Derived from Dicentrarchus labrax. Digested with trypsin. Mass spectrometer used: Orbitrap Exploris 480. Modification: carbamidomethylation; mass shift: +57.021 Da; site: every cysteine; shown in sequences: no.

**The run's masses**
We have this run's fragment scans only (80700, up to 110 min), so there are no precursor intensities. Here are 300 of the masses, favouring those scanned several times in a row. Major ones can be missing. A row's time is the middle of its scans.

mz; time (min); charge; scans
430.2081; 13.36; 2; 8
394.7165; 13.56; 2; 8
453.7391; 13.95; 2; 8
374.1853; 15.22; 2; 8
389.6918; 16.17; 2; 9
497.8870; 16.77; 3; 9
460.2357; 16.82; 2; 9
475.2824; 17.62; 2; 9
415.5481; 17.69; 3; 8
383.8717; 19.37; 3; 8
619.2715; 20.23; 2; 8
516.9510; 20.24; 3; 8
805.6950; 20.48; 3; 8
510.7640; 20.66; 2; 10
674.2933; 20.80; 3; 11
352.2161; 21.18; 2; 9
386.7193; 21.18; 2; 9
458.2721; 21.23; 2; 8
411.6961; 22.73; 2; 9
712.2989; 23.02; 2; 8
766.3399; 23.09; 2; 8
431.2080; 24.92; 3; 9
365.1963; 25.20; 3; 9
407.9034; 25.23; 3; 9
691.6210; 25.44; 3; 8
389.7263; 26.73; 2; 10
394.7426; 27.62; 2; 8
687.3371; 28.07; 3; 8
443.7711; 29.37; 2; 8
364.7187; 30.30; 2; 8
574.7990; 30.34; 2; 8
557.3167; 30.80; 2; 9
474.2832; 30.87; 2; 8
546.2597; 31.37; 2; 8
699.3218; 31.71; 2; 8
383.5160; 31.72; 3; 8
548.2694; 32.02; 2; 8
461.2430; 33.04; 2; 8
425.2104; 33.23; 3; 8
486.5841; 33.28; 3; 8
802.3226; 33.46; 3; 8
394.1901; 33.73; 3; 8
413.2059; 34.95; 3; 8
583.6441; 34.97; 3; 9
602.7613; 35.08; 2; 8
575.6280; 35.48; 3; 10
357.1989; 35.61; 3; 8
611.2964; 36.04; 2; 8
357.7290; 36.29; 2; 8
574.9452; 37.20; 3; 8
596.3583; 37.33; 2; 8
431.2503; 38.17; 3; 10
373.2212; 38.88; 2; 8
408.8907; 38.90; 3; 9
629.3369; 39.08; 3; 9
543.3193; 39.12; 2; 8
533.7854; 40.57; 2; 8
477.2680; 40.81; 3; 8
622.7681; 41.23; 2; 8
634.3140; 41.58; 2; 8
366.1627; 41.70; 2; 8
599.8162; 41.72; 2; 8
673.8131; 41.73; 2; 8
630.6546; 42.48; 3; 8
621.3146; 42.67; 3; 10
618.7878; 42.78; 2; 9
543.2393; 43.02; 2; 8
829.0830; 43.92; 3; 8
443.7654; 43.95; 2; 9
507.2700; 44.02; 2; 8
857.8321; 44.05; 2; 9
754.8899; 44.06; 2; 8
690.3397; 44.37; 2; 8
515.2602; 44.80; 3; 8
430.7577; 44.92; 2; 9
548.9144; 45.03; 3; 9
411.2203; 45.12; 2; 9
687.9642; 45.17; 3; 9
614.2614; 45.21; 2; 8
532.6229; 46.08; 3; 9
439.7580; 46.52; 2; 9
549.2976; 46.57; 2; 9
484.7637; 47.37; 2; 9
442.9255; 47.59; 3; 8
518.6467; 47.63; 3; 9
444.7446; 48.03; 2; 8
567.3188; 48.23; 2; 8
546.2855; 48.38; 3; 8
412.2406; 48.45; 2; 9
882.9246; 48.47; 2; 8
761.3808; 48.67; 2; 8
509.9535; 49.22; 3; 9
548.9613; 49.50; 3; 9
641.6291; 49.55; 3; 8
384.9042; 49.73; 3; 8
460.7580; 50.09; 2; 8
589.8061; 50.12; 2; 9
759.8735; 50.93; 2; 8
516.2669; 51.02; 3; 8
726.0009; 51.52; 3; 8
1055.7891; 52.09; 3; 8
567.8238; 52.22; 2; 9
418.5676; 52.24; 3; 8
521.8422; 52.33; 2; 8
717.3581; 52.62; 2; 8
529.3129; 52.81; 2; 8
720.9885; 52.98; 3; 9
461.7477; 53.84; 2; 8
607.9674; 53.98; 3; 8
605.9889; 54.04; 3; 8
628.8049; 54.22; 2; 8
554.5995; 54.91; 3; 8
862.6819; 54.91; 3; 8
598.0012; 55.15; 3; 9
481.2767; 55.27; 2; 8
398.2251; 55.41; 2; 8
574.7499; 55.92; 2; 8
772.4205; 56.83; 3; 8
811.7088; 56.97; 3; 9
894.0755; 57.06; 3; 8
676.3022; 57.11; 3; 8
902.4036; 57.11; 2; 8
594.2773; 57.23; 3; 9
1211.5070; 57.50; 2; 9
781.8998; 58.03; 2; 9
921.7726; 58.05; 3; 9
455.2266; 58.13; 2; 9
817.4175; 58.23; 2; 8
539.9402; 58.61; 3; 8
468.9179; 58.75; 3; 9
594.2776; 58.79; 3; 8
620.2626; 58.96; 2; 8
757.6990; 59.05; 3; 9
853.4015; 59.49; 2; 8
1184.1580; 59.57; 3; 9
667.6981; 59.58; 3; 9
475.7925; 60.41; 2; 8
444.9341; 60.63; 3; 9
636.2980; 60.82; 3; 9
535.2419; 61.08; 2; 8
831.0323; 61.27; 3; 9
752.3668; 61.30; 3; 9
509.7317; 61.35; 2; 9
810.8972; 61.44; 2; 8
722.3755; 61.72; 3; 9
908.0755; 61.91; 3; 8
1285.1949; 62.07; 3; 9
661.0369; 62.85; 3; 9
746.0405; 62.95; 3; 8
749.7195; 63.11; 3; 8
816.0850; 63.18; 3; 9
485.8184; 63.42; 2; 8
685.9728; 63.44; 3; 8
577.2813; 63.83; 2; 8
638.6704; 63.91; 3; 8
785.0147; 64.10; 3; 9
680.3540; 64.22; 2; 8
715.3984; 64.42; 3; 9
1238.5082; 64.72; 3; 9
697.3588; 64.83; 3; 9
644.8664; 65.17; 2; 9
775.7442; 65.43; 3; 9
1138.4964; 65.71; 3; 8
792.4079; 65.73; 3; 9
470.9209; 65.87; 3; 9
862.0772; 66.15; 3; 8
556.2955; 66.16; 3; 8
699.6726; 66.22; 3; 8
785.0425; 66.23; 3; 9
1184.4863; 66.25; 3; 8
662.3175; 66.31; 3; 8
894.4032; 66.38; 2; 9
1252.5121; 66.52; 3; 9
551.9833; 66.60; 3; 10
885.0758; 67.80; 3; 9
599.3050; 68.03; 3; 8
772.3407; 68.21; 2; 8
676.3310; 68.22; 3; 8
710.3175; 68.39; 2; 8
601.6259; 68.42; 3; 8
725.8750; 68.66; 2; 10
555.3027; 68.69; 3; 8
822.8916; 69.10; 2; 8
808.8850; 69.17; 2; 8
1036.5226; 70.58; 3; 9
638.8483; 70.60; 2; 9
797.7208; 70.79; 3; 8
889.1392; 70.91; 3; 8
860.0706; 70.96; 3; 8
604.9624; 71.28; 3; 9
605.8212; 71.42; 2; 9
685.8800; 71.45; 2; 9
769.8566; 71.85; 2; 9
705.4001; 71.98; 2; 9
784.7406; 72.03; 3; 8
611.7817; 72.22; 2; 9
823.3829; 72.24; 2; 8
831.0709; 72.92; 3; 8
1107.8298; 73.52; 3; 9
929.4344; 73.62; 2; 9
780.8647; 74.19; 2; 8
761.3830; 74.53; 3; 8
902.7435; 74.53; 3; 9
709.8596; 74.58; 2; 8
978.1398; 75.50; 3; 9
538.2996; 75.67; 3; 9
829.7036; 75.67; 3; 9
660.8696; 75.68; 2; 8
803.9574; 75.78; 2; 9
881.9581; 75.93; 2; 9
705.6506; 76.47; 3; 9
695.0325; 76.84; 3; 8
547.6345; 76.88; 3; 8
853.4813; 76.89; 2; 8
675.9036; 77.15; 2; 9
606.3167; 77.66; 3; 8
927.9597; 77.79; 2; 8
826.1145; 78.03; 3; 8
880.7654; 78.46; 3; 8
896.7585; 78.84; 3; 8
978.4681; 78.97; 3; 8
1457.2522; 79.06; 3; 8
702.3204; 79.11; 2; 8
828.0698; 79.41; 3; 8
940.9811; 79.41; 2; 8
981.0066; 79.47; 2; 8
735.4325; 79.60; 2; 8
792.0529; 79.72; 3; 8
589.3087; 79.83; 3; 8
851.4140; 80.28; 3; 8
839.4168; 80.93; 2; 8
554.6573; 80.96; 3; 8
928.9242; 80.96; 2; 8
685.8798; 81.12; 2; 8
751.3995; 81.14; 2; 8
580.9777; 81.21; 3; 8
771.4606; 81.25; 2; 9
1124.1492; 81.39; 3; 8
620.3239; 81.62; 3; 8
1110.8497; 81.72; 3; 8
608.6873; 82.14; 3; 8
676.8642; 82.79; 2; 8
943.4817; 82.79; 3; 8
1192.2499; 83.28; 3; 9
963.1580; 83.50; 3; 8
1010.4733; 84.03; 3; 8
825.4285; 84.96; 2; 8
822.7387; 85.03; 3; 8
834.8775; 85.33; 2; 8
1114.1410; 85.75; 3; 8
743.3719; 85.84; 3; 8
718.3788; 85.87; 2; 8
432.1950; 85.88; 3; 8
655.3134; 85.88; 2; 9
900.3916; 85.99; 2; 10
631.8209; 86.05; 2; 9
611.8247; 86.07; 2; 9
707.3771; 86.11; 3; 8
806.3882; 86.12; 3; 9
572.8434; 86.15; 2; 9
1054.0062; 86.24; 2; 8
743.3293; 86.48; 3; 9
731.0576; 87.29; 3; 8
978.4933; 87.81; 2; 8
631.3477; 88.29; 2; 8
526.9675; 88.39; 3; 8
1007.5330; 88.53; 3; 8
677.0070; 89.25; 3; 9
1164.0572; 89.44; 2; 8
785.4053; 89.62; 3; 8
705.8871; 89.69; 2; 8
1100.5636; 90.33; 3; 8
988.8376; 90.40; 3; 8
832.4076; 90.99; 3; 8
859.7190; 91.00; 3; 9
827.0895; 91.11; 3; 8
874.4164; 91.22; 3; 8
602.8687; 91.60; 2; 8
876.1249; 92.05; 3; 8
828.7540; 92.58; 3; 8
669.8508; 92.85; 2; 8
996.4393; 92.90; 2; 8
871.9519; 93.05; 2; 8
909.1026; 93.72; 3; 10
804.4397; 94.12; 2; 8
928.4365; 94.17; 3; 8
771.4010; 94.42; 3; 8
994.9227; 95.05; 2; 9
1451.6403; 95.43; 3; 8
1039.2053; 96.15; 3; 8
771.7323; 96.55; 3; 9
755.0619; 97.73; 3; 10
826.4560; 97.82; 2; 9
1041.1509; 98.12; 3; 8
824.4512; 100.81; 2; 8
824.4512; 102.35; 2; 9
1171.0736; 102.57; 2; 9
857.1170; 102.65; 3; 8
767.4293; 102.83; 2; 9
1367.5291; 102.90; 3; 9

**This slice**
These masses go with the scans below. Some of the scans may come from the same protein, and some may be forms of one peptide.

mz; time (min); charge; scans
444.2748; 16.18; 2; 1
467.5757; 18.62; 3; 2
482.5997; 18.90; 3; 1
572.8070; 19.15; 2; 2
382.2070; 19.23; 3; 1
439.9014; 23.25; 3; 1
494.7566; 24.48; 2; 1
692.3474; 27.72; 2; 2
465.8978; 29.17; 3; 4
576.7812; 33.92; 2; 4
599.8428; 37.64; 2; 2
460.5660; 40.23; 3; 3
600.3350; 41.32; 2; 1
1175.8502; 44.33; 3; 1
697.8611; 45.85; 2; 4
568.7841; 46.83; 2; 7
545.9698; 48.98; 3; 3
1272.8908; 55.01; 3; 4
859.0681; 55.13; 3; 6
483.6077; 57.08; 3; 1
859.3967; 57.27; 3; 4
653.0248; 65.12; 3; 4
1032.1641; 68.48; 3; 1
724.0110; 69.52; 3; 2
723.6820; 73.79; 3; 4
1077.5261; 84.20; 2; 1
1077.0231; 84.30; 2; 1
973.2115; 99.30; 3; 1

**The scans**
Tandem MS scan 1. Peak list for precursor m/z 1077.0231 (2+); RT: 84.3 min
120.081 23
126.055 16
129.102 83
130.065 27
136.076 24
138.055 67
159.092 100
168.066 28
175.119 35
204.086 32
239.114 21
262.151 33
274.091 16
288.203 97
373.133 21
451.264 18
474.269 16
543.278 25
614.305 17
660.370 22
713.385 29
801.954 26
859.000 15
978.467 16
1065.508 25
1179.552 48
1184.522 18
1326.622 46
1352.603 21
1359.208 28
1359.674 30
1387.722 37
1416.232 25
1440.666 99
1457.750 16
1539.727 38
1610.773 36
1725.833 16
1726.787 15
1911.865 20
Proposed sequence: LKDADAVNFNSMMEIADLR [98%]
Protein: B30.2/SPRY domain-containing protein (si:ch211-14a17.10, A0A8P4GA14)
Fragment ions:
- 120.08: immonium F
- 175.12: y1
- 288.20: y2
- 373.13: DADA internal
- 474.27: y4
- 543.28: b5
- 713.39: b7
- 978.47: y8
- 1065.51: y9
- 1179.55: y10
- 1326.62: y11
- 1440.67: y12
- 1539.73: y13
- 1610.77: y14
- 1911.87: y17

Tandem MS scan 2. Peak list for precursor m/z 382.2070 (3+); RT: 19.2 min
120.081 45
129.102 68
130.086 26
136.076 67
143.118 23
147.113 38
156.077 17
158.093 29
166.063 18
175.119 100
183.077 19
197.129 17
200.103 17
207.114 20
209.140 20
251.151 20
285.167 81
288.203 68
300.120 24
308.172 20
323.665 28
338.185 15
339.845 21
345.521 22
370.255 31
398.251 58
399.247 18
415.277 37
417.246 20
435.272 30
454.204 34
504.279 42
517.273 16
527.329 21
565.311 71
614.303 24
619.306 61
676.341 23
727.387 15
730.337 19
Proposed sequence: RQLQDSELR [99%]
Protein: B30.2/SPRY domain-containing protein (si:ch211-14a17.10, A0A8P4GA14)
Fragment ions:
- 158.09: y1-17
- 175.12: y1
- 285.17: b2
- 288.20: y2
- 370.26: a3
- 398.25: b3
- 417.25: y3
- 504.28: y4
- 619.31: y5
- 730.34: y6-17

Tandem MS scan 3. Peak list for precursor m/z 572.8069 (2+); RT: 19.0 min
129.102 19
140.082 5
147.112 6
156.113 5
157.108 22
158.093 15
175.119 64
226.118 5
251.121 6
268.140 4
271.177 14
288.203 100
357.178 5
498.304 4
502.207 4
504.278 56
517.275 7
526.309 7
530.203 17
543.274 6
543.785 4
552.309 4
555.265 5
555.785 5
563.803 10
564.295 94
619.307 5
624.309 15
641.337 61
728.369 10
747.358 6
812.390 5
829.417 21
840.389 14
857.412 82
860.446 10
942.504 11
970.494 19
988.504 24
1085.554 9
The same neutral mass as scan 2, at another charge and at about the same time. The peaks in common include scan 2's y1, y2, y4 and y5.
Proposed sequence: RQLQDSELR [99%]
Protein: B30.2/SPRY domain-containing protein (si:ch211-14a17.10, A0A8P4GA14)
Fragment ions:
- 157.11: y1-18
- 158.09: y1-17
- 175.12: y1
- 268.14: b2-17
- 271.18: y2-17
- 288.20: y2
- 357.18: LQD internal
- 504.28: y4
- 526.31: b4
- 563.80: prec-18^2
- 564.30: prec-17^2
- 619.31: y5
- 624.31: b5-17
- 641.34: b5
- 728.37: b6
- 747.36: y6
- 829.42: a7
- 840.39: b7-17
- 857.41: b7
- 860.45: y7
- 942.50: a8
- 970.49: b8
- 988.50: y8

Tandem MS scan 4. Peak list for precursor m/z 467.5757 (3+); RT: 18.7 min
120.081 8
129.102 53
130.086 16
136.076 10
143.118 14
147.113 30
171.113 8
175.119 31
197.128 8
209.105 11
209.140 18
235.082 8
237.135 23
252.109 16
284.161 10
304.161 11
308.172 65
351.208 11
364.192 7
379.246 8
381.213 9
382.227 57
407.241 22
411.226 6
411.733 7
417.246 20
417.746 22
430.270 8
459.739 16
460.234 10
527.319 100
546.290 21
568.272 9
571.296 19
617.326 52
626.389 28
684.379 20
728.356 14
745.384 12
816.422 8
Proposed sequence: QKEAQAQAELER [99%]
Protein: B30.2/SPRY domain-containing protein (si:ch211-14a17.10, A0A8P4GA14)
Fragment ions:
- 120.08: b2-18^2
- 175.12: y1
- 304.16: y2
- 364.19: y6-18^2
- 417.25: y3
- 546.29: y4
- 568.27: b5-17
- 617.33: y5
- 728.36: y6-17
- 745.38: y6
- 816.42: y7

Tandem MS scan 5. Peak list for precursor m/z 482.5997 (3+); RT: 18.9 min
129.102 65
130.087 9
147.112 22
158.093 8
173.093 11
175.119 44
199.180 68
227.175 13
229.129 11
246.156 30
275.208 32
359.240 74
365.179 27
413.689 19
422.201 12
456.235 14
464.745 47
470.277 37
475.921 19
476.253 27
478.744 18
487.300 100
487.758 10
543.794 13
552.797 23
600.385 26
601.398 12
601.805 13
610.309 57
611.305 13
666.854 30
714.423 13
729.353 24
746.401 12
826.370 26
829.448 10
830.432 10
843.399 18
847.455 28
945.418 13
Proposed sequence: IIDEKTNELDKK [99%]
Protein: B30.2/SPRY domain-containing protein (si:ch211-14a17.10, A0A8P4GA14)
Fragment ions:
- 129.10: y1-18
- 130.09: y1-17
- 147.11: y1
- 199.18: a2
- 227.18: b2
- 275.21: y2
- 543.79: y9-18^2
- 552.80: y9^2
- 601.81: y10-17^2
- 610.31: y10^2
- 666.85: y11^2
- 746.40: y6
- 829.45: y7-18
- 830.43: y7-17
- 847.46: y7
Probable second peptide in the scan: AERKEDNLQLAR, charge 3, m/z 481.59; its peaks: y1 175.12, y2 246.16, y3 359.24, y4 487.30, y5 600.39, y6 714.42, b6 729.35, b7 843.40

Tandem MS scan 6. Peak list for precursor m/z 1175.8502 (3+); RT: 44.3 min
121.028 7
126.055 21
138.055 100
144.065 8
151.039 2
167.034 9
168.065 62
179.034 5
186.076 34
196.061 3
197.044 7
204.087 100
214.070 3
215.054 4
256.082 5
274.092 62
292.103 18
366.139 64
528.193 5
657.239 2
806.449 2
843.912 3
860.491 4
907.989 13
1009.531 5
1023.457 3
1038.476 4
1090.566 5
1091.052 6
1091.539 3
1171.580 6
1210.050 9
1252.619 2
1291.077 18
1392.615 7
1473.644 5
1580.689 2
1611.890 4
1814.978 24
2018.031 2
Proposed sequence: no reliable match

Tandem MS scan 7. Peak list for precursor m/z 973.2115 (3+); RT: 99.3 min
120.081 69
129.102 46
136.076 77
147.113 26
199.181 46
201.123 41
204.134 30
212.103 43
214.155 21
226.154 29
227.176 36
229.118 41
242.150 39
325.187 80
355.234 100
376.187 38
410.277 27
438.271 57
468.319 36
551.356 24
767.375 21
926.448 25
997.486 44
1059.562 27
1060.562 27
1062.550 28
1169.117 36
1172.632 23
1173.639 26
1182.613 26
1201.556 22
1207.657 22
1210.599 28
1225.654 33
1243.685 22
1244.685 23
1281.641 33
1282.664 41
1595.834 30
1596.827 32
Proposed sequence: LLQIITIQTEIEKLANVATTDADYIK [90%]
Protein: B30.2/SPRY domain-containing protein (si:ch211-14a17.10, A0A8P4GA14)
Fragment ions:
- 129.10: y1-18
- 136.08: immonium Y
- 147.11: y1
- 199.18: a2
- 227.18: b2
- 355.23: b3
- 468.32: b4
- 926.45: y8
- 997.49: y9
- 1169.12: y21^2
- 1210.60: y11
- 1225.65: y22^2
- 1281.64: y12

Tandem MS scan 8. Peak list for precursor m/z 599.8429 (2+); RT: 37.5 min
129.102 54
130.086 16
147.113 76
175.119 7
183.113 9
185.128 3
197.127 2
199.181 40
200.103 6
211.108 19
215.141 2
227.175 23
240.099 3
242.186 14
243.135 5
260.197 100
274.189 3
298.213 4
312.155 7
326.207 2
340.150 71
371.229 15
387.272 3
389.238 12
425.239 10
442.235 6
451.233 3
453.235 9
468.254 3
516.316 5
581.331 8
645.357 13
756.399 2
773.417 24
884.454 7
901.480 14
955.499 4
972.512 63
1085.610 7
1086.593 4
Proposed sequence: ILAQQEEIVR [99%]
Protein: B30.2/SPRY domain-containing protein (si:ch211-14a17.10, A0A8P4GA14)
Fragment ions:
- 175.12: y1
- 199.18: a2
- 227.18: b2
- 274.19: y2
- 298.21: b3
- 387.27: y3
- 442.24: y7-18^2
- 516.32: y4
- 645.36: y5
- 773.42: y6
- 884.45: y7-17
- 901.48: y7
- 972.51: y8

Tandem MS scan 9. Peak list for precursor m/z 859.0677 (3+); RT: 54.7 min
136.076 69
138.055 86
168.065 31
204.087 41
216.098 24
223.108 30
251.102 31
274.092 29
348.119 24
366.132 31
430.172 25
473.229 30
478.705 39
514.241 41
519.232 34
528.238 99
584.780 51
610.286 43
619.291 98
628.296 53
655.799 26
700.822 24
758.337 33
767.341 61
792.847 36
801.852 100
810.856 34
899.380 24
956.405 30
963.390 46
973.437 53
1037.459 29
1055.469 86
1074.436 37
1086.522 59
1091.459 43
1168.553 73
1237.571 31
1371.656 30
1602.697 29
Proposed sequence: TLTDHQNYLIDGIQDENNENTK [90%]
Protein: B30.2/SPRY domain-containing protein (si:ch211-14a17.10, A0A8P4GA14)
Fragment ions:
- 136.08: immonium Y
- 473.23: y4-18
- 478.71: b8-17^2
- 956.41: b8-17
- 963.39: y8
- 973.44: b8
- 1074.44: y9-17
- 1086.52: b9
- 1091.46: y9
- 1237.57: y21^2
- 1371.66: b12

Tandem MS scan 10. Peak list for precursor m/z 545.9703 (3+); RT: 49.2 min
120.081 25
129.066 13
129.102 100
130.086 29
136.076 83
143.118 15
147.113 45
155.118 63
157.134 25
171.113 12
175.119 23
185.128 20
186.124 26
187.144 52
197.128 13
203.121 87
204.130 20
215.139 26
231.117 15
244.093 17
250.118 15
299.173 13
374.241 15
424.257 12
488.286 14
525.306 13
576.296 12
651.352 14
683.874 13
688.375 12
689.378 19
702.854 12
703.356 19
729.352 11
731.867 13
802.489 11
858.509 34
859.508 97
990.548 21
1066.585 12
Proposed sequence: LANVATTDADYIKIK [90%]
Protein: B30.2/SPRY domain-containing protein (si:ch211-14a17.10, A0A8P4GA14)
Fragment ions:
- 129.10: y1-18
- 130.09: y1-17
- 136.08: immonium Y
- 147.11: y1
- 157.13: a2
- 185.13: b2
- 299.17: b3
- 1066.59: y9

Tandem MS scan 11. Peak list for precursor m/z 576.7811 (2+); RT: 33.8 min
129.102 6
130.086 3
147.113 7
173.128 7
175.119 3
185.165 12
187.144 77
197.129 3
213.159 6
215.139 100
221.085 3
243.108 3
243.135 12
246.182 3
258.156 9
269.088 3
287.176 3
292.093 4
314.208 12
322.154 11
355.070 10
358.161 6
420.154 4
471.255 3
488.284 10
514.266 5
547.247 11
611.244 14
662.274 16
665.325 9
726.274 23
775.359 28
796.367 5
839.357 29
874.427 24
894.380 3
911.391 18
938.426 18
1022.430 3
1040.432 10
Proposed sequence: TLVLDSSDM(ox)R [99%]
Protein: B30.2/SPRY domain-containing protein (si:ch211-14a17.10, A0A8P4GA14)
Fragment ions:
- 175.12: y1
- 185.17: LV-28 internal
- 187.14: a2
- 197.13: b2-18
- 213.16: LV internal
- 215.14: b2
- 258.16: y2-64
- 314.21: b3
- 322.15: y2
- 420.15: y3-17
- 547.25: y5-64
- 611.24: y5
- 662.27: y6-64
- 726.27: y6
- 775.36: y7-64
- 839.36: y7
- 874.43: y8-64
- 938.43: y8

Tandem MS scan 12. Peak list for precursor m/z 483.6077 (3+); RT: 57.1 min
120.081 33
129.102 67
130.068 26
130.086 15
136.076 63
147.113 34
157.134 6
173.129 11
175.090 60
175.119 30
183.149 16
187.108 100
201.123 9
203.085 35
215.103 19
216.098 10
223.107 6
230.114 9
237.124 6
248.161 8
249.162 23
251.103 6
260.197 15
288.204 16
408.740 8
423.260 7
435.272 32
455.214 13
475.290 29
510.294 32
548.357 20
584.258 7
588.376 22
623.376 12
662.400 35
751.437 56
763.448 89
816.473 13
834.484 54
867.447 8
Proposed sequence: IKPLEDEISYLK picked at isotope +1 [98%]
Protein: B30.2/SPRY domain-containing protein (si:ch211-14a17.10, A0A8P4GA14)
Fragment ions:
- 129.10: y1-18
- 130.09: y1-17
- 136.08: immonium Y
- 147.11: y1
- 260.20: y2
- 423.26: y3
- 510.29: y4
- 623.38: y5
- 867.45: y7

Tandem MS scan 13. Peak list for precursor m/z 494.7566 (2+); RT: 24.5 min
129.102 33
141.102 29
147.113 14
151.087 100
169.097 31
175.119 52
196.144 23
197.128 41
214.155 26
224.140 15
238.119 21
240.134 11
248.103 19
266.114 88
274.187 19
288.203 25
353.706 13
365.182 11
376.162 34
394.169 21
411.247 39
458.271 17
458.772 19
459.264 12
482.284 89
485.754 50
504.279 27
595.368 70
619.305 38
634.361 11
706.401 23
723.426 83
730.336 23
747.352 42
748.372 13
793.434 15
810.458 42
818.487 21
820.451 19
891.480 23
Compared with scan 2, this peptide measures about 156.10 Da lighter. The peaks in common include that scan's y1, y2, y4 and y5.
Proposed sequence: QLQDSELR [99%]
Protein: B30.2/SPRY domain-containing protein (si:ch211-14a17.10, A0A8P4GA14)
Fragment ions:
- 175.12: y1
- 214.16: a2
- 224.14: b2-18
- 288.20: y2
- 365.18: y6-18^2
- 485.75: prec-18^2
- 504.28: y4
- 619.31: y5
- 730.34: y6-17

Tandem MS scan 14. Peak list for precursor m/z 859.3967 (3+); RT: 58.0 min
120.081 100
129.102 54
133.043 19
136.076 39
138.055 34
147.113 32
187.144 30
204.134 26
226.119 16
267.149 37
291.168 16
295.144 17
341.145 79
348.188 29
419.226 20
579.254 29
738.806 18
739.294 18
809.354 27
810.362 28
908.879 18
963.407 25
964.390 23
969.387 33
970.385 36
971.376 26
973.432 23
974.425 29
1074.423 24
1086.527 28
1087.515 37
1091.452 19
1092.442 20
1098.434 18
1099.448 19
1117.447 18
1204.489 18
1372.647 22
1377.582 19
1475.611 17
Proposed sequence: TLTDHQN(deam)YLIDGIQDENNENTK [30%]; or TLTDHQ(deam)NYLIDGIQDENNENTK [15%]; or TLTDHQNYLIDGIQ(deam)DENNENTK [10%]; or TLTDHQNYLIDGIQDENN(deam)ENTK [10%]; or another sequence or form [35%]
The peaks do not settle the modification site.
Protein: B30.2/SPRY domain-containing protein (si:ch211-14a17.10, A0A8P4GA14), if the peptide is right
Fragment ions for the first candidate:
- 129.10: y1-18
- 136.08: immonium Y
- 147.11: y1
- 187.14: a2
- 963.41: y8
- 974.43: b8
- 1074.42: y9-17
- 1087.52: b9
- 1091.45: y9
- 1372.65: b12

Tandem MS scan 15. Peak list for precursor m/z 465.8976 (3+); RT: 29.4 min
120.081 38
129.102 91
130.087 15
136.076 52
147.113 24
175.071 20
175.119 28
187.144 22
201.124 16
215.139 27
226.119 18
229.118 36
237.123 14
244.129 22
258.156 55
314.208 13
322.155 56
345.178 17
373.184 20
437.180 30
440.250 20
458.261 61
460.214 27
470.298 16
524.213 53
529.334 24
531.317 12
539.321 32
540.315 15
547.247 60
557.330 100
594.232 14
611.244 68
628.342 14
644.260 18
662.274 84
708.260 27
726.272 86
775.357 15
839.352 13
Relative to scan 11, this peptide measures about 243.12 Da heavier. Shared peaks include that scan's y1, y2, y5, y6 and y7. Moved by the same mass: that scan's b2 to 458.26 (b4 here), b3 to 557.33 (b5 here).
Proposed sequence: DKTLVLDSSDM(ox)R [99%]
Protein: B30.2/SPRY domain-containing protein (si:ch211-14a17.10, A0A8P4GA14)
Fragment ions:
- 175.07: SS internal
- 175.12: y1
- 187.14: TL-28 internal
- 201.12: LD-28 internal
- 215.14: TL internal
- 226.12: b2-18
- 229.12: LD internal
- 244.13: b2
- 258.16: y2-64
- 314.21: TLV internal
- 322.16: y2
- 345.18: b3
- 373.18: y3-64
- 437.18: y3
- 440.25: b4-18
- 458.26: b4
- 460.21: y4-64
- 524.21: y4
- 529.33: a5
- 539.32: b5-18
- 547.25: y5-64
- 557.33: b5
- 611.24: y5
- 662.27: y6-64
- 708.26: y6-18
- 726.27: y6
- 775.36: y7-64
- 839.35: y7

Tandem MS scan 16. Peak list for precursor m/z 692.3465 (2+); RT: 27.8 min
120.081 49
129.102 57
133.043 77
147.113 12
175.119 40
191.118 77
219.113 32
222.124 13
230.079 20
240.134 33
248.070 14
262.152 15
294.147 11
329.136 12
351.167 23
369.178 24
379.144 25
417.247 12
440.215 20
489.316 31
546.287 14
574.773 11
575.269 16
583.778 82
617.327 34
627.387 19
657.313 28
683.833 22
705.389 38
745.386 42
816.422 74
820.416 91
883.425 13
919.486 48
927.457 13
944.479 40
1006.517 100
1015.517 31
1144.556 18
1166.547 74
Against scan 4, this peptide measures about 17.03 Da lighter. Shared peaks include scan 4's y1, y3, y4, y5, y6 and y7.
Proposed sequence: (pyro)-QKEAQAQAELER [99%]
Protein: B30.2/SPRY domain-containing protein (si:ch211-14a17.10, A0A8P4GA14)
Fragment ions:
- 175.12: y1
- 222.12: b2-18
- 240.13: b2
- 351.17: b3-18
- 369.18: b3
- 417.25: y3
- 440.22: b4
- 546.29: y4
- 617.33: y5
- 683.83: prec-17^2
- 745.39: y6
- 816.42: y7
- 927.46: y8-17
- 944.48: y8
- 1015.52: y9
- 1144.56: y10

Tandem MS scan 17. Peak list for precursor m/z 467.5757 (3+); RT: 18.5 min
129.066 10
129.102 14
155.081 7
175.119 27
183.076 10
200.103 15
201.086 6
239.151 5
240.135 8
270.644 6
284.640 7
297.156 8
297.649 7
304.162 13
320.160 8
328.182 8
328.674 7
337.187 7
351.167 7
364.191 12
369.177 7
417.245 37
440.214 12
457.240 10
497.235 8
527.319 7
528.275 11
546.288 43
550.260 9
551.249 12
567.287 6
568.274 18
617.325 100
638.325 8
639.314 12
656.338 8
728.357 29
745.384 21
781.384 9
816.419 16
Same precursor as scan 4 and at about the same time. Shared peaks include scan 4's y1, y2, y3, y4, y5, y6 and y7.
Proposed sequence: QKEAQAQAELER [99%]
Protein: B30.2/SPRY domain-containing protein (si:ch211-14a17.10, A0A8P4GA14)
Fragment ions:
- 175.12: y1
- 183.08: EA-18 internal
- 200.10: AQ internal
- 201.09: EA internal
- 239.15: b2-18
- 240.14: b2-17
- 284.64: b5-17^2
- 304.16: y2
- 320.16: b6-17^2
- 328.67: b6^2
- 364.19: y6-18^2
- 369.18: b3-17
- 417.25: y3
- 440.21: b4-17
- 457.24: b4
- 528.28: y4-18
- 546.29: y4
- 567.29: b5-18
- 568.27: b5-17
- 617.33: y5
- 638.33: b6-18
- 639.31: b6-17
- 656.34: b6
- 728.36: y6-17
- 745.38: y6
- 816.42: y7

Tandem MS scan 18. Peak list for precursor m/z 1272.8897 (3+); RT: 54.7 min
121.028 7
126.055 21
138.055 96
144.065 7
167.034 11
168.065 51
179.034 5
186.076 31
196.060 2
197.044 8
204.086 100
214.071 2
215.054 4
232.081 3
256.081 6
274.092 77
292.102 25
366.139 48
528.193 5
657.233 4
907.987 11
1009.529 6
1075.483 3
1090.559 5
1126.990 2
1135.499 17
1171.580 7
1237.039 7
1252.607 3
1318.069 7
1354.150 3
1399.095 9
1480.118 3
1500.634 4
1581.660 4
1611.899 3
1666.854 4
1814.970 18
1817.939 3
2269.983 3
Proposed sequence: no peptide assigned

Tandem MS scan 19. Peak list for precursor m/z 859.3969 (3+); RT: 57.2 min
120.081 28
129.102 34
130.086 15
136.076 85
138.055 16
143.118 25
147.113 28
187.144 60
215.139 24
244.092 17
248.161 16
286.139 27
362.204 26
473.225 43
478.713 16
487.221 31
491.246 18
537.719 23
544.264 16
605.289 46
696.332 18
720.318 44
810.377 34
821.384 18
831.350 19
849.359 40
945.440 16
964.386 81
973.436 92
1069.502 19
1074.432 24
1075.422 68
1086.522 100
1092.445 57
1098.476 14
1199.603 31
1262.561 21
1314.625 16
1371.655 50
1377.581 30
Relative to scan 9, this peptide measures about 0.99 Da heavier. Recurring here: scan 9's b8, b9 and b12. Moved by the same mass: that scan's y8 to 964.39, y9 to 1092.45.
Proposed sequence: TLTDHQNYLIDGIQDEN(deam)NENTK [90%]; or TLTDHQNYLIDGIQDENN(deam)ENTK [5%]
The peaks do not settle the modification site.
Protein: B30.2/SPRY domain-containing protein (si:ch211-14a17.10, A0A8P4GA14)
Fragment ions for the first candidate:
- 129.10: y1-18
- 130.09: y1-17
- 136.08: immonium Y
- 147.11: y1
- 187.14: a2
- 215.14: b2
- 244.09: QD internal
- 248.16: y2
- 286.14: IDG internal
- 362.20: y3
- 478.71: b8-17^2
- 487.22: b8^2
- 491.25: y4
- 537.72: y9-18^2
- 605.29: y5
- 696.33: b6
- 720.32: y6
- 810.38: b7
- 831.35: y7-18
- 849.36: y7
- 945.44: a8
- 964.39: y8
- 973.44: b8
- 1069.50: b9-17
- 1074.43: y9-18
- 1075.42: y9-17
- 1086.52: b9
- 1092.45: y9
- 1199.60: b10
- 1262.56: y11
- 1314.63: b11
- 1371.66: b12
- 1377.58: y12

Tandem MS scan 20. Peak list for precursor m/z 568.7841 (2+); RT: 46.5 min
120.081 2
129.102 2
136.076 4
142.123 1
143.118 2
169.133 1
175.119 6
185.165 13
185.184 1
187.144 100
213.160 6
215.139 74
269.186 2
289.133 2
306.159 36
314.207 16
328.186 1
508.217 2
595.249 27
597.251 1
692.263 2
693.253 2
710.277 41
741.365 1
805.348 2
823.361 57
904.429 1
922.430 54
Against scan 11, the neutral mass is about 15.99 Da lighter. Recurring here: scan 11's b2, b3 and y1. Moved by the same mass: that scan's y2 to 306.16, y5 to 595.25, y6 to 710.28, y7 to 823.36, y8 to 922.43.
Proposed sequence: TLVLDSSDMR [99%]
Protein: B30.2/SPRY domain-containing protein (si:ch211-14a17.10, A0A8P4GA14)
Fragment ions:
- 175.12: y1
- 185.17: LV-28 internal
- 187.14: a2
- 213.16: LV internal
- 215.14: b2
- 289.13: y2-17
- 306.16: y2
- 314.21: b3
- 328.19: VLD internal
- 508.22: y4
- 595.25: y5
- 692.26: y6-18
- 693.25: y6-17
- 710.28: y6
- 805.35: y7-18
- 823.36: y7
- 922.43: y8

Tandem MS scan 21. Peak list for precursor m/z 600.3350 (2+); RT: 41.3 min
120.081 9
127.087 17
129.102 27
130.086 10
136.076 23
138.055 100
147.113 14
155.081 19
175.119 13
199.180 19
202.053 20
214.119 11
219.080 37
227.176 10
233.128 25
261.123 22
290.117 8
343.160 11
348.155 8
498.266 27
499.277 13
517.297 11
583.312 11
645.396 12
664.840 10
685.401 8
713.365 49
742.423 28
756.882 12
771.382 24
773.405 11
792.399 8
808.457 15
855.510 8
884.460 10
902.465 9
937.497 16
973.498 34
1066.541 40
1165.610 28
Compared with scan 8, this peptide measures about 0.98 Da heavier. The peaks in common include that scan's b2 and y1. Shifted by that mass: that scan's y7 to 902.47, y8 to 973.50.
Proposed sequence: ILAQ(deam)QEEIVR [70%]; or ILAQQ(deam)EEIVR [5%]; or another sequence or form [25%]
The peaks do not settle the modification site.
Protein: B30.2/SPRY domain-containing protein (si:ch211-14a17.10, A0A8P4GA14), if the peptide is right
Fragment ions for the first candidate:
- 175.12: y1
- 199.18: a2
- 227.18: b2
- 902.47: y7
- 973.50: y8

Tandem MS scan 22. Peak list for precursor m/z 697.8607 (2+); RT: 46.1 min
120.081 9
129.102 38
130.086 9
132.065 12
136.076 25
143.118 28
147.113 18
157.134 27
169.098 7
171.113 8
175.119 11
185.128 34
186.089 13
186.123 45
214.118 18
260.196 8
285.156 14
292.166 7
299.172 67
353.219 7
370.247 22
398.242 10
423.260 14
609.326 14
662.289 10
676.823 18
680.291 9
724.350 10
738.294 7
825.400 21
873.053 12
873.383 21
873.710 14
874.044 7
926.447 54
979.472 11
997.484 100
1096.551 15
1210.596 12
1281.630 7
Compared with scan 10, the neutral mass is about 241.18 Da lighter. Shared peaks include scan 10's b2, b3 and y1. Shifted by that mass: scan 10's y9 to 825.40 (y7 here).
Proposed sequence: LANVATTDADYIK [99%]
Protein: B30.2/SPRY domain-containing protein (si:ch211-14a17.10, A0A8P4GA14)
Fragment ions:
- 129.10: y1-18
- 130.09: y1-17
- 136.08: immonium Y
- 143.12: VA-28 internal
- 147.11: y1
- 157.13: a2
- 171.11: VA internal
- 185.13: b2
- 186.09: AN internal
- 186.12: NV-28 internal
- 214.12: NV internal
- 260.20: y2
- 285.16: ANV internal
- 299.17: b3
- 370.25: a4
- 398.24: b4
- 423.26: y3
- 609.33: y5
- 724.35: y6
- 825.40: y7
- 926.45: y8
- 979.47: y9-18
- 997.48: y9
- 1096.55: y10
- 1210.60: y11
- 1281.63: y12

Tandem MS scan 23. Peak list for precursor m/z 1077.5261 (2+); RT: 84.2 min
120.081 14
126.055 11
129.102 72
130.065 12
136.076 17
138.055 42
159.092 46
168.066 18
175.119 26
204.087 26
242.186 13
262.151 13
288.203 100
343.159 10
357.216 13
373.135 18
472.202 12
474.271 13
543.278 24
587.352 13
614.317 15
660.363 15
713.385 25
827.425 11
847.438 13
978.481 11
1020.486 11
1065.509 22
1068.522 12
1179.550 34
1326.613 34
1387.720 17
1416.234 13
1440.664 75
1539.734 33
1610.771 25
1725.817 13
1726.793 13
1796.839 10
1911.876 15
Proposed sequence: LKDADAVNFNSMMEIADLR picked at isotope +1 [99%]
Protein: B30.2/SPRY domain-containing protein (si:ch211-14a17.10, A0A8P4GA14)
Fragment ions:
- 120.08: immonium F
- 175.12: y1
- 242.19: b2
- 288.20: y2
- 357.22: b3
- 373.14: DADA internal
- 474.27: y4
- 543.28: b5
- 587.35: y5
- 614.32: b6
- 713.39: b7
- 827.43: b8
- 847.44: y7
- 978.48: y8
- 1020.49: y18^2
- 1065.51: y9
- 1068.52: prec-17^2
- 1179.55: y10
- 1326.61: y11
- 1440.66: y12
- 1539.73: y13
- 1610.77: y14
- 1725.82: y15
- 1796.84: y16
- 1911.88: y17

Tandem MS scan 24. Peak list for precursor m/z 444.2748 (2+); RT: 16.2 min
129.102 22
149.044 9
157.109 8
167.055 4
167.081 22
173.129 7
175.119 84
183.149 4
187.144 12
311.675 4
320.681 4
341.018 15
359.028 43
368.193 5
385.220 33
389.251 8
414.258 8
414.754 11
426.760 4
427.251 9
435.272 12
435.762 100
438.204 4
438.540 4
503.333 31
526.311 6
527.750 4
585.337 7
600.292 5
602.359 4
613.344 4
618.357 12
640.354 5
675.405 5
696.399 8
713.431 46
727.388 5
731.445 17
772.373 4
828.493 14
Proposed sequence: RLDLSKR [99%]
Protein: B30.2/SPRY domain-containing protein (si:ch211-14a17.10, A0A8P4GA14)
Fragment ions:
- 157.11: y1-18
- 175.12: y1
- 368.19: b3-17
- 385.22: b3
- 435.27: prec-18^2
- 435.76: prec-17^2
- 503.33: y4
- 585.34: b5
- 618.36: y5
- 696.40: b6-17
- 713.43: b6
- 731.45: y6

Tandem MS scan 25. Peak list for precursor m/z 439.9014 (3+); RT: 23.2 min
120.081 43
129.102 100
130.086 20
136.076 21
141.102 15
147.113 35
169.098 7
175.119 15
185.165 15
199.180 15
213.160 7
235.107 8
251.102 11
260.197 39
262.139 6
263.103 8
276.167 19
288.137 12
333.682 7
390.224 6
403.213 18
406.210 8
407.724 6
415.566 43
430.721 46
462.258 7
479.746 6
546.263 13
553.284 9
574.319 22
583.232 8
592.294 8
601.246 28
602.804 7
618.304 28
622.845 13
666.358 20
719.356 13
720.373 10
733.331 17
Against scan 5, this peptide measures about 128.09 Da lighter. The peaks in common include scan 5's y1. Shifted by that mass, divided by the ion's charge: scan 5's y6 to 618.30 (y5 here), y7 to 719.36 (y6 here), y10^2 to 546.26 (y9^2 here), y11^2 to 602.80 (y10^2 here).
Proposed sequence: IIDEKTNELDK [99%]
Protein: B30.2/SPRY domain-containing protein (si:ch211-14a17.10, A0A8P4GA14)
Fragment ions:
- 129.10: y1-18
- 130.09: y1-17
- 147.11: y1
- 199.18: a2
- 262.14: y2
- 407.72: b7^2
- 479.75: y8-18^2
- 546.26: y9^2
- 602.80: y10^2
- 618.30: y5
- 719.36: y6

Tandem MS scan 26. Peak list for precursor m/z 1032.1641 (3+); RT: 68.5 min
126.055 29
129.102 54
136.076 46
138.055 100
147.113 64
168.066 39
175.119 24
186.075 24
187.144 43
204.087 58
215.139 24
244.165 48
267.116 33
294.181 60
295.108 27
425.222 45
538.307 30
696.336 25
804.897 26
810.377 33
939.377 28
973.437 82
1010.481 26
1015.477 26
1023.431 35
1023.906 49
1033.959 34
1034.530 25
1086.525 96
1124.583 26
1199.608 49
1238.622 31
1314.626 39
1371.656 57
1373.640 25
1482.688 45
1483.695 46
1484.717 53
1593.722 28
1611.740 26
Compared with scan 9, the neutral mass is about 519.29 Da heavier. The peaks in common include that scan's b8, b9 and b12. Shifted by that mass: scan 9's y8 to 1482.69 (y12 here).
Proposed sequence: TLTDHQNYLIDGIQDENNENTKLMFK [99%]
Protein: B30.2/SPRY domain-containing protein (si:ch211-14a17.10, A0A8P4GA14)
Fragment ions:
- 129.10: y1-18
- 136.08: immonium Y
- 147.11: y1
- 187.14: a2
- 215.14: b2
- 294.18: y2
- 425.22: y3
- 538.31: y4
- 696.34: b6
- 810.38: b7
- 973.44: b8
- 1086.53: b9
- 1124.58: y9
- 1199.61: b10
- 1238.62: y10
- 1314.63: b11
- 1371.66: b12
- 1482.69: y12
- 1483.70: y12+i
- 1593.72: y13-17

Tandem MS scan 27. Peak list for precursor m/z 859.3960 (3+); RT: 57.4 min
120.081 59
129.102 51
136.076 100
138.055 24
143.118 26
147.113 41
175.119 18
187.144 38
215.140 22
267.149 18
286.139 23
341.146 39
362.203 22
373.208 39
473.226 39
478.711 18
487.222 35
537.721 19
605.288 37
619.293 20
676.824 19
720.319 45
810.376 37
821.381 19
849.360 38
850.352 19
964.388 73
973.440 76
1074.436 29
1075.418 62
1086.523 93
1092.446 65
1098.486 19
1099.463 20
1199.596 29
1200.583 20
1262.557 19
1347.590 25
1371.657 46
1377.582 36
The same precursor as scan 19 and at about the same time. The peaks in common include that scan's y3, y5, y6, y7, y8, y9, y11 and y12.
Proposed sequence: TLTDHQNYLIDGIQDEN(deam)NENTK [95%]; or TLTDHQNYLIDGIQDENN(deam)ENTK [5%]
The peaks do not settle the modification site.
Protein: B30.2/SPRY domain-containing protein (si:ch211-14a17.10, A0A8P4GA14)
Fragment ions for the first candidate:
- 129.10: y1-18
- 136.08: immonium Y
- 147.11: y1
- 187.14: a2
- 215.14: b2
- 286.14: IDG internal
- 362.20: y3
- 478.71: b8-17^2
- 487.22: b8^2
- 537.72: y9-18^2
- 605.29: y5
- 720.32: y6
- 810.38: b7
- 849.36: y7
- 964.39: y8
- 973.44: b8
- 1074.44: y9-18
- 1075.42: y9-17
- 1086.52: b9
- 1092.45: y9
- 1199.60: b10
- 1262.56: y11
- 1371.66: b12
- 1377.58: y12

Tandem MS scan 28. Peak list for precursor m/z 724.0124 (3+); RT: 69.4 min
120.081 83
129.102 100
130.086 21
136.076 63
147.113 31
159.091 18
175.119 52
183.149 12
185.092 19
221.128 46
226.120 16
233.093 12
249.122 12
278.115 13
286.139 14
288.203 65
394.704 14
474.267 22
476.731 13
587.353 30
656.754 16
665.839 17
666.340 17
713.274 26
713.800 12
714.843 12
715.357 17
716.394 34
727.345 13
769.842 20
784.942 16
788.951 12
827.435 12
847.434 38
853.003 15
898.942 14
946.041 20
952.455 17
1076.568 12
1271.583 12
Against scan 1, the neutral mass is about 16.98 Da heavier. Shared peaks include scan 1's y1, y2 and y4.
Proposed sequence: LKDADAVNFN(deam)SM(ox)MEIADLR [55%]; or LKDADAVNFNSM(ox)MEIADLR picked at isotope +1 [30%]; or another sequence or form [15%]
Either deamidation, or the instrument picked a heavier isotope.
Protein: B30.2/SPRY domain-containing protein (si:ch211-14a17.10, A0A8P4GA14)
Fragment ions for the first candidate:
- 120.08: immonium F
- 175.12: y1
- 286.14: DAV internal
- 288.20: y2
- 474.27: y4
- 587.35: y5
- 716.39: y6
- 847.43: y7

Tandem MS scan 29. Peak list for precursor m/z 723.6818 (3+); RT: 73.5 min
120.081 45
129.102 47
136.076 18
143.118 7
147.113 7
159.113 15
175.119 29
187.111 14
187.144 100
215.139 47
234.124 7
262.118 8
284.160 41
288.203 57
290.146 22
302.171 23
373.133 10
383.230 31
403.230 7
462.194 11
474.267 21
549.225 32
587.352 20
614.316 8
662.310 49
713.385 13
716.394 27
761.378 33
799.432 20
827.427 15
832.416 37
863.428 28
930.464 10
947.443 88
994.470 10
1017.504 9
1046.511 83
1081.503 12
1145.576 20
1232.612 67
Compared with scan 1, this peptide measures about 15.99 Da heavier. The peaks in common include scan 1's b7, y1, y2 and y4. Shifted by that mass: scan 1's y8 to 994.47, y9 to 1081.50.
Proposed sequence: LKDADAVNFNSMM(ox)EIADLR [95%]
Protein: B30.2/SPRY domain-containing protein (si:ch211-14a17.10, A0A8P4GA14)
Fragment ions:
- 120.08: immonium F
- 175.12: y1
- 288.20: y2
- 373.13: DADA internal
- 403.23: y3
- 474.27: y4
- 587.35: y5
- 614.32: b6
- 713.39: b7
- 716.39: y6
- 799.43: a8
- 827.43: b8
- 863.43: y7
- 994.47: y8
- 1017.50: y9-64
- 1081.50: y9
Probable second peptide in the scan: TLSVVDAVISGDDR, charge 2, m/z 723.88; its peaks: b2 215.14, y2 290.15, b3 302.17, y4 462.19, y5 549.23, y6 662.31, y7 761.38, y8 832.42, y9 947.44, y10 1046.51, y11 1145.58, y12 1232.61

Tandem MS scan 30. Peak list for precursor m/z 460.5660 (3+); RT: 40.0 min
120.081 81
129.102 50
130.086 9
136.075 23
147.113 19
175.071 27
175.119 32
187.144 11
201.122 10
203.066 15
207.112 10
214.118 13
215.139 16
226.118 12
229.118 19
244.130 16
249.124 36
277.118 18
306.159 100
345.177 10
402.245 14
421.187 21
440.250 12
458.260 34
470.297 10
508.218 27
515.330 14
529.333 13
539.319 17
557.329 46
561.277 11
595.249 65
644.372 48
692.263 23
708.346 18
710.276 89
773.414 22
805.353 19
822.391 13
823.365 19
Compared with scan 15, the neutral mass is about 15.99 Da lighter. Recurring here: that scan's b2, b3, b4, b5 and y1. Shifted by that mass: scan 15's y2 to 306.16, y3 to 421.19, y4 to 508.22, y5 to 595.25, y6 to 710.28.
Proposed sequence: DKTLVLDSSDMR [99%]
Protein: B30.2/SPRY domain-containing protein (si:ch211-14a17.10, A0A8P4GA14)
Fragment ions:
- 175.07: SS internal
- 175.12: y1
- 187.14: TL-28 internal
- 201.12: LD-28 internal
- 203.07: DS internal
- 215.14: TL internal
- 226.12: b2-18
- 229.12: LD internal
- 244.13: b2
- 306.16: y2
- 345.18: b3
- 421.19: y3
- 440.25: b4-18
- 458.26: b4
- 508.22: y4
- 529.33: a5
- 539.32: b5-18
- 557.33: b5
- 595.25: y5
- 692.26: y6-18
- 710.28: y6
- 805.35: y7-18
- 823.37: y7
Probable second peptide in the scan: FEEILNR, charge 2, m/z 460.74; its peaks: b2 277.12, y3 402.25, y4 515.33, y5 644.37, y6 773.41

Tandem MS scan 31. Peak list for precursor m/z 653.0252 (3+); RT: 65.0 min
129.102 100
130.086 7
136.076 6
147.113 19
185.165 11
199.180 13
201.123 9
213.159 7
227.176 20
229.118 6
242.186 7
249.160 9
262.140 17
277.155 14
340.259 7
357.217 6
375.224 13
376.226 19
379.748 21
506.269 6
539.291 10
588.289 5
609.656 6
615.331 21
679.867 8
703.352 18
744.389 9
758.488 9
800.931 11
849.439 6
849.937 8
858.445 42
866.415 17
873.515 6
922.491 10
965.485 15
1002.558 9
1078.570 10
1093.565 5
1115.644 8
Proposed sequence: IKDLENELEDIRTQIK [99%]
Protein: B30.2/SPRY domain-containing protein (si:ch211-14a17.10, A0A8P4GA14)
Fragment ions:
- 129.10: y1-18
- 130.09: y1-17
- 147.11: y1
- 242.19: b2
- 357.22: b3
- 379.75: y6^2
- 615.33: y15^3
- 679.87: y11^2
- 744.39: y12^2
- 758.49: y6
- 800.93: y13^2
- 849.44: b14^2
- 849.94: y14-17^2
- 858.45: y14^2
- 873.52: y7
- 922.49: y15^2
- 1002.56: y8
- 1115.64: y9

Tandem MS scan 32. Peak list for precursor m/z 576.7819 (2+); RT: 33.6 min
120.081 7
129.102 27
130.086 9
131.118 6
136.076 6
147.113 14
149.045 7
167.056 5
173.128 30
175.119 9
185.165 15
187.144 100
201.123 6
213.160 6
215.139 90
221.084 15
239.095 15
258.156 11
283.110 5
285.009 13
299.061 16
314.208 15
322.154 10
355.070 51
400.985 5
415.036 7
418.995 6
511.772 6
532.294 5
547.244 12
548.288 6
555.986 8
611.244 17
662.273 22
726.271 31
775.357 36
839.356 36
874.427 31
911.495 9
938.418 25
The same precursor as scan 11 and at about the same time. Recurring here: scan 11's b2, b3, y1, y2, y5, y6, y7 and y8.
Proposed sequence: TLVLDSSDM(ox)R [99%]
Protein: B30.2/SPRY domain-containing protein (si:ch211-14a17.10, A0A8P4GA14)
Fragment ions:
- 175.12: y1
- 185.17: LV-28 internal
- 187.14: a2
- 213.16: LV internal
- 215.14: b2
- 258.16: y2-64
- 314.21: b3
- 322.15: y2
- 547.24: y5-64
- 611.24: y5
- 662.27: y6-64
- 726.27: y6
- 775.36: y7-64
- 839.36: y7
- 874.43: y8-64
- 938.42: y8

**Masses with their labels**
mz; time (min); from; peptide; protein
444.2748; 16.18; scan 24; RLDLSKR; si:ch211-14a17.10
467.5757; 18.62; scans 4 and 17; QKEAQAQAELER; si:ch211-14a17.10
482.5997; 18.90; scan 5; IIDEKTNELDKK; si:ch211-14a17.10
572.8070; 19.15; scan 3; RQLQDSELR; si:ch211-14a17.10
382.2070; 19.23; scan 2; RQLQDSELR; si:ch211-14a17.10
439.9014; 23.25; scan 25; IIDEKTNELDK; si:ch211-14a17.10
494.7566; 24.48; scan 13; QLQDSELR; si:ch211-14a17.10
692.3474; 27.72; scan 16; (pyro)-QKEAQAQAELER; si:ch211-14a17.10
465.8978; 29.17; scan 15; DKTLVLDSSDM(ox)R; si:ch211-14a17.10
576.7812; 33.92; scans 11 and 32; TLVLDSSDM(ox)R; si:ch211-14a17.10
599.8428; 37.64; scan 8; ILAQQEEIVR; si:ch211-14a17.10
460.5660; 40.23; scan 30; DKTLVLDSSDMR; si:ch211-14a17.10
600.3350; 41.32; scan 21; ILAQ(deam)QEEIVR (uncertain); si:ch211-14a17.10, if the peptide is right
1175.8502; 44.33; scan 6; unassigned; -
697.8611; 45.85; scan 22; LANVATTDADYIK; si:ch211-14a17.10
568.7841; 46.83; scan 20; TLVLDSSDMR; si:ch211-14a17.10
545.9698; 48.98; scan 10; LANVATTDADYIKIK; si:ch211-14a17.10
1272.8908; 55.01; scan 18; unassigned; -
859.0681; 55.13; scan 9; TLTDHQNYLIDGIQDENNENTK; si:ch211-14a17.10
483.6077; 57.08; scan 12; IKPLEDEISYLK picked at isotope +1; si:ch211-14a17.10
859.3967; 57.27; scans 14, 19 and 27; TLTDHQNYLIDGIQDEN(deam)NENTK (site uncertain); si:ch211-14a17.10
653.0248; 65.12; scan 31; IKDLENELEDIRTQIK; si:ch211-14a17.10
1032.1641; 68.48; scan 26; TLTDHQNYLIDGIQDENNENTKLMFK; si:ch211-14a17.10
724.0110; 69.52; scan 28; LKDADAVNFN(deam)SM(ox)MEIADLR (uncertain); si:ch211-14a17.10
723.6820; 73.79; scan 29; LKDADAVNFNSMM(ox)EIADLR; si:ch211-14a17.10
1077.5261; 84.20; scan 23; LKDADAVNFNSMMEIADLR picked at isotope +1; si:ch211-14a17.10
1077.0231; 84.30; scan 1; LKDADAVNFNSMMEIADLR; si:ch211-14a17.10
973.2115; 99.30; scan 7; LLQIITIQTEIEKLANVATTDADYIK; si:ch211-14a17.10

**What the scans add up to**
- Scans 1, 2, 3, 4, 5, 7, 8, 9, 10, 11, 12, 13, 15, 16, 17, 19, 20, 22, 23, 24, 25, 26, 27, 28, 29, 30, 31 and 32: 17 peptides of B30.2/SPRY domain-containing protein (si:ch211-14a17.10, A0A8P4GA14). These scans cover residues 1053-1064, 1078-1141, 1145-1184, 1199-1210 and 1223-1256 of its 1580 residues. Scans 14 and 21 may belong here too.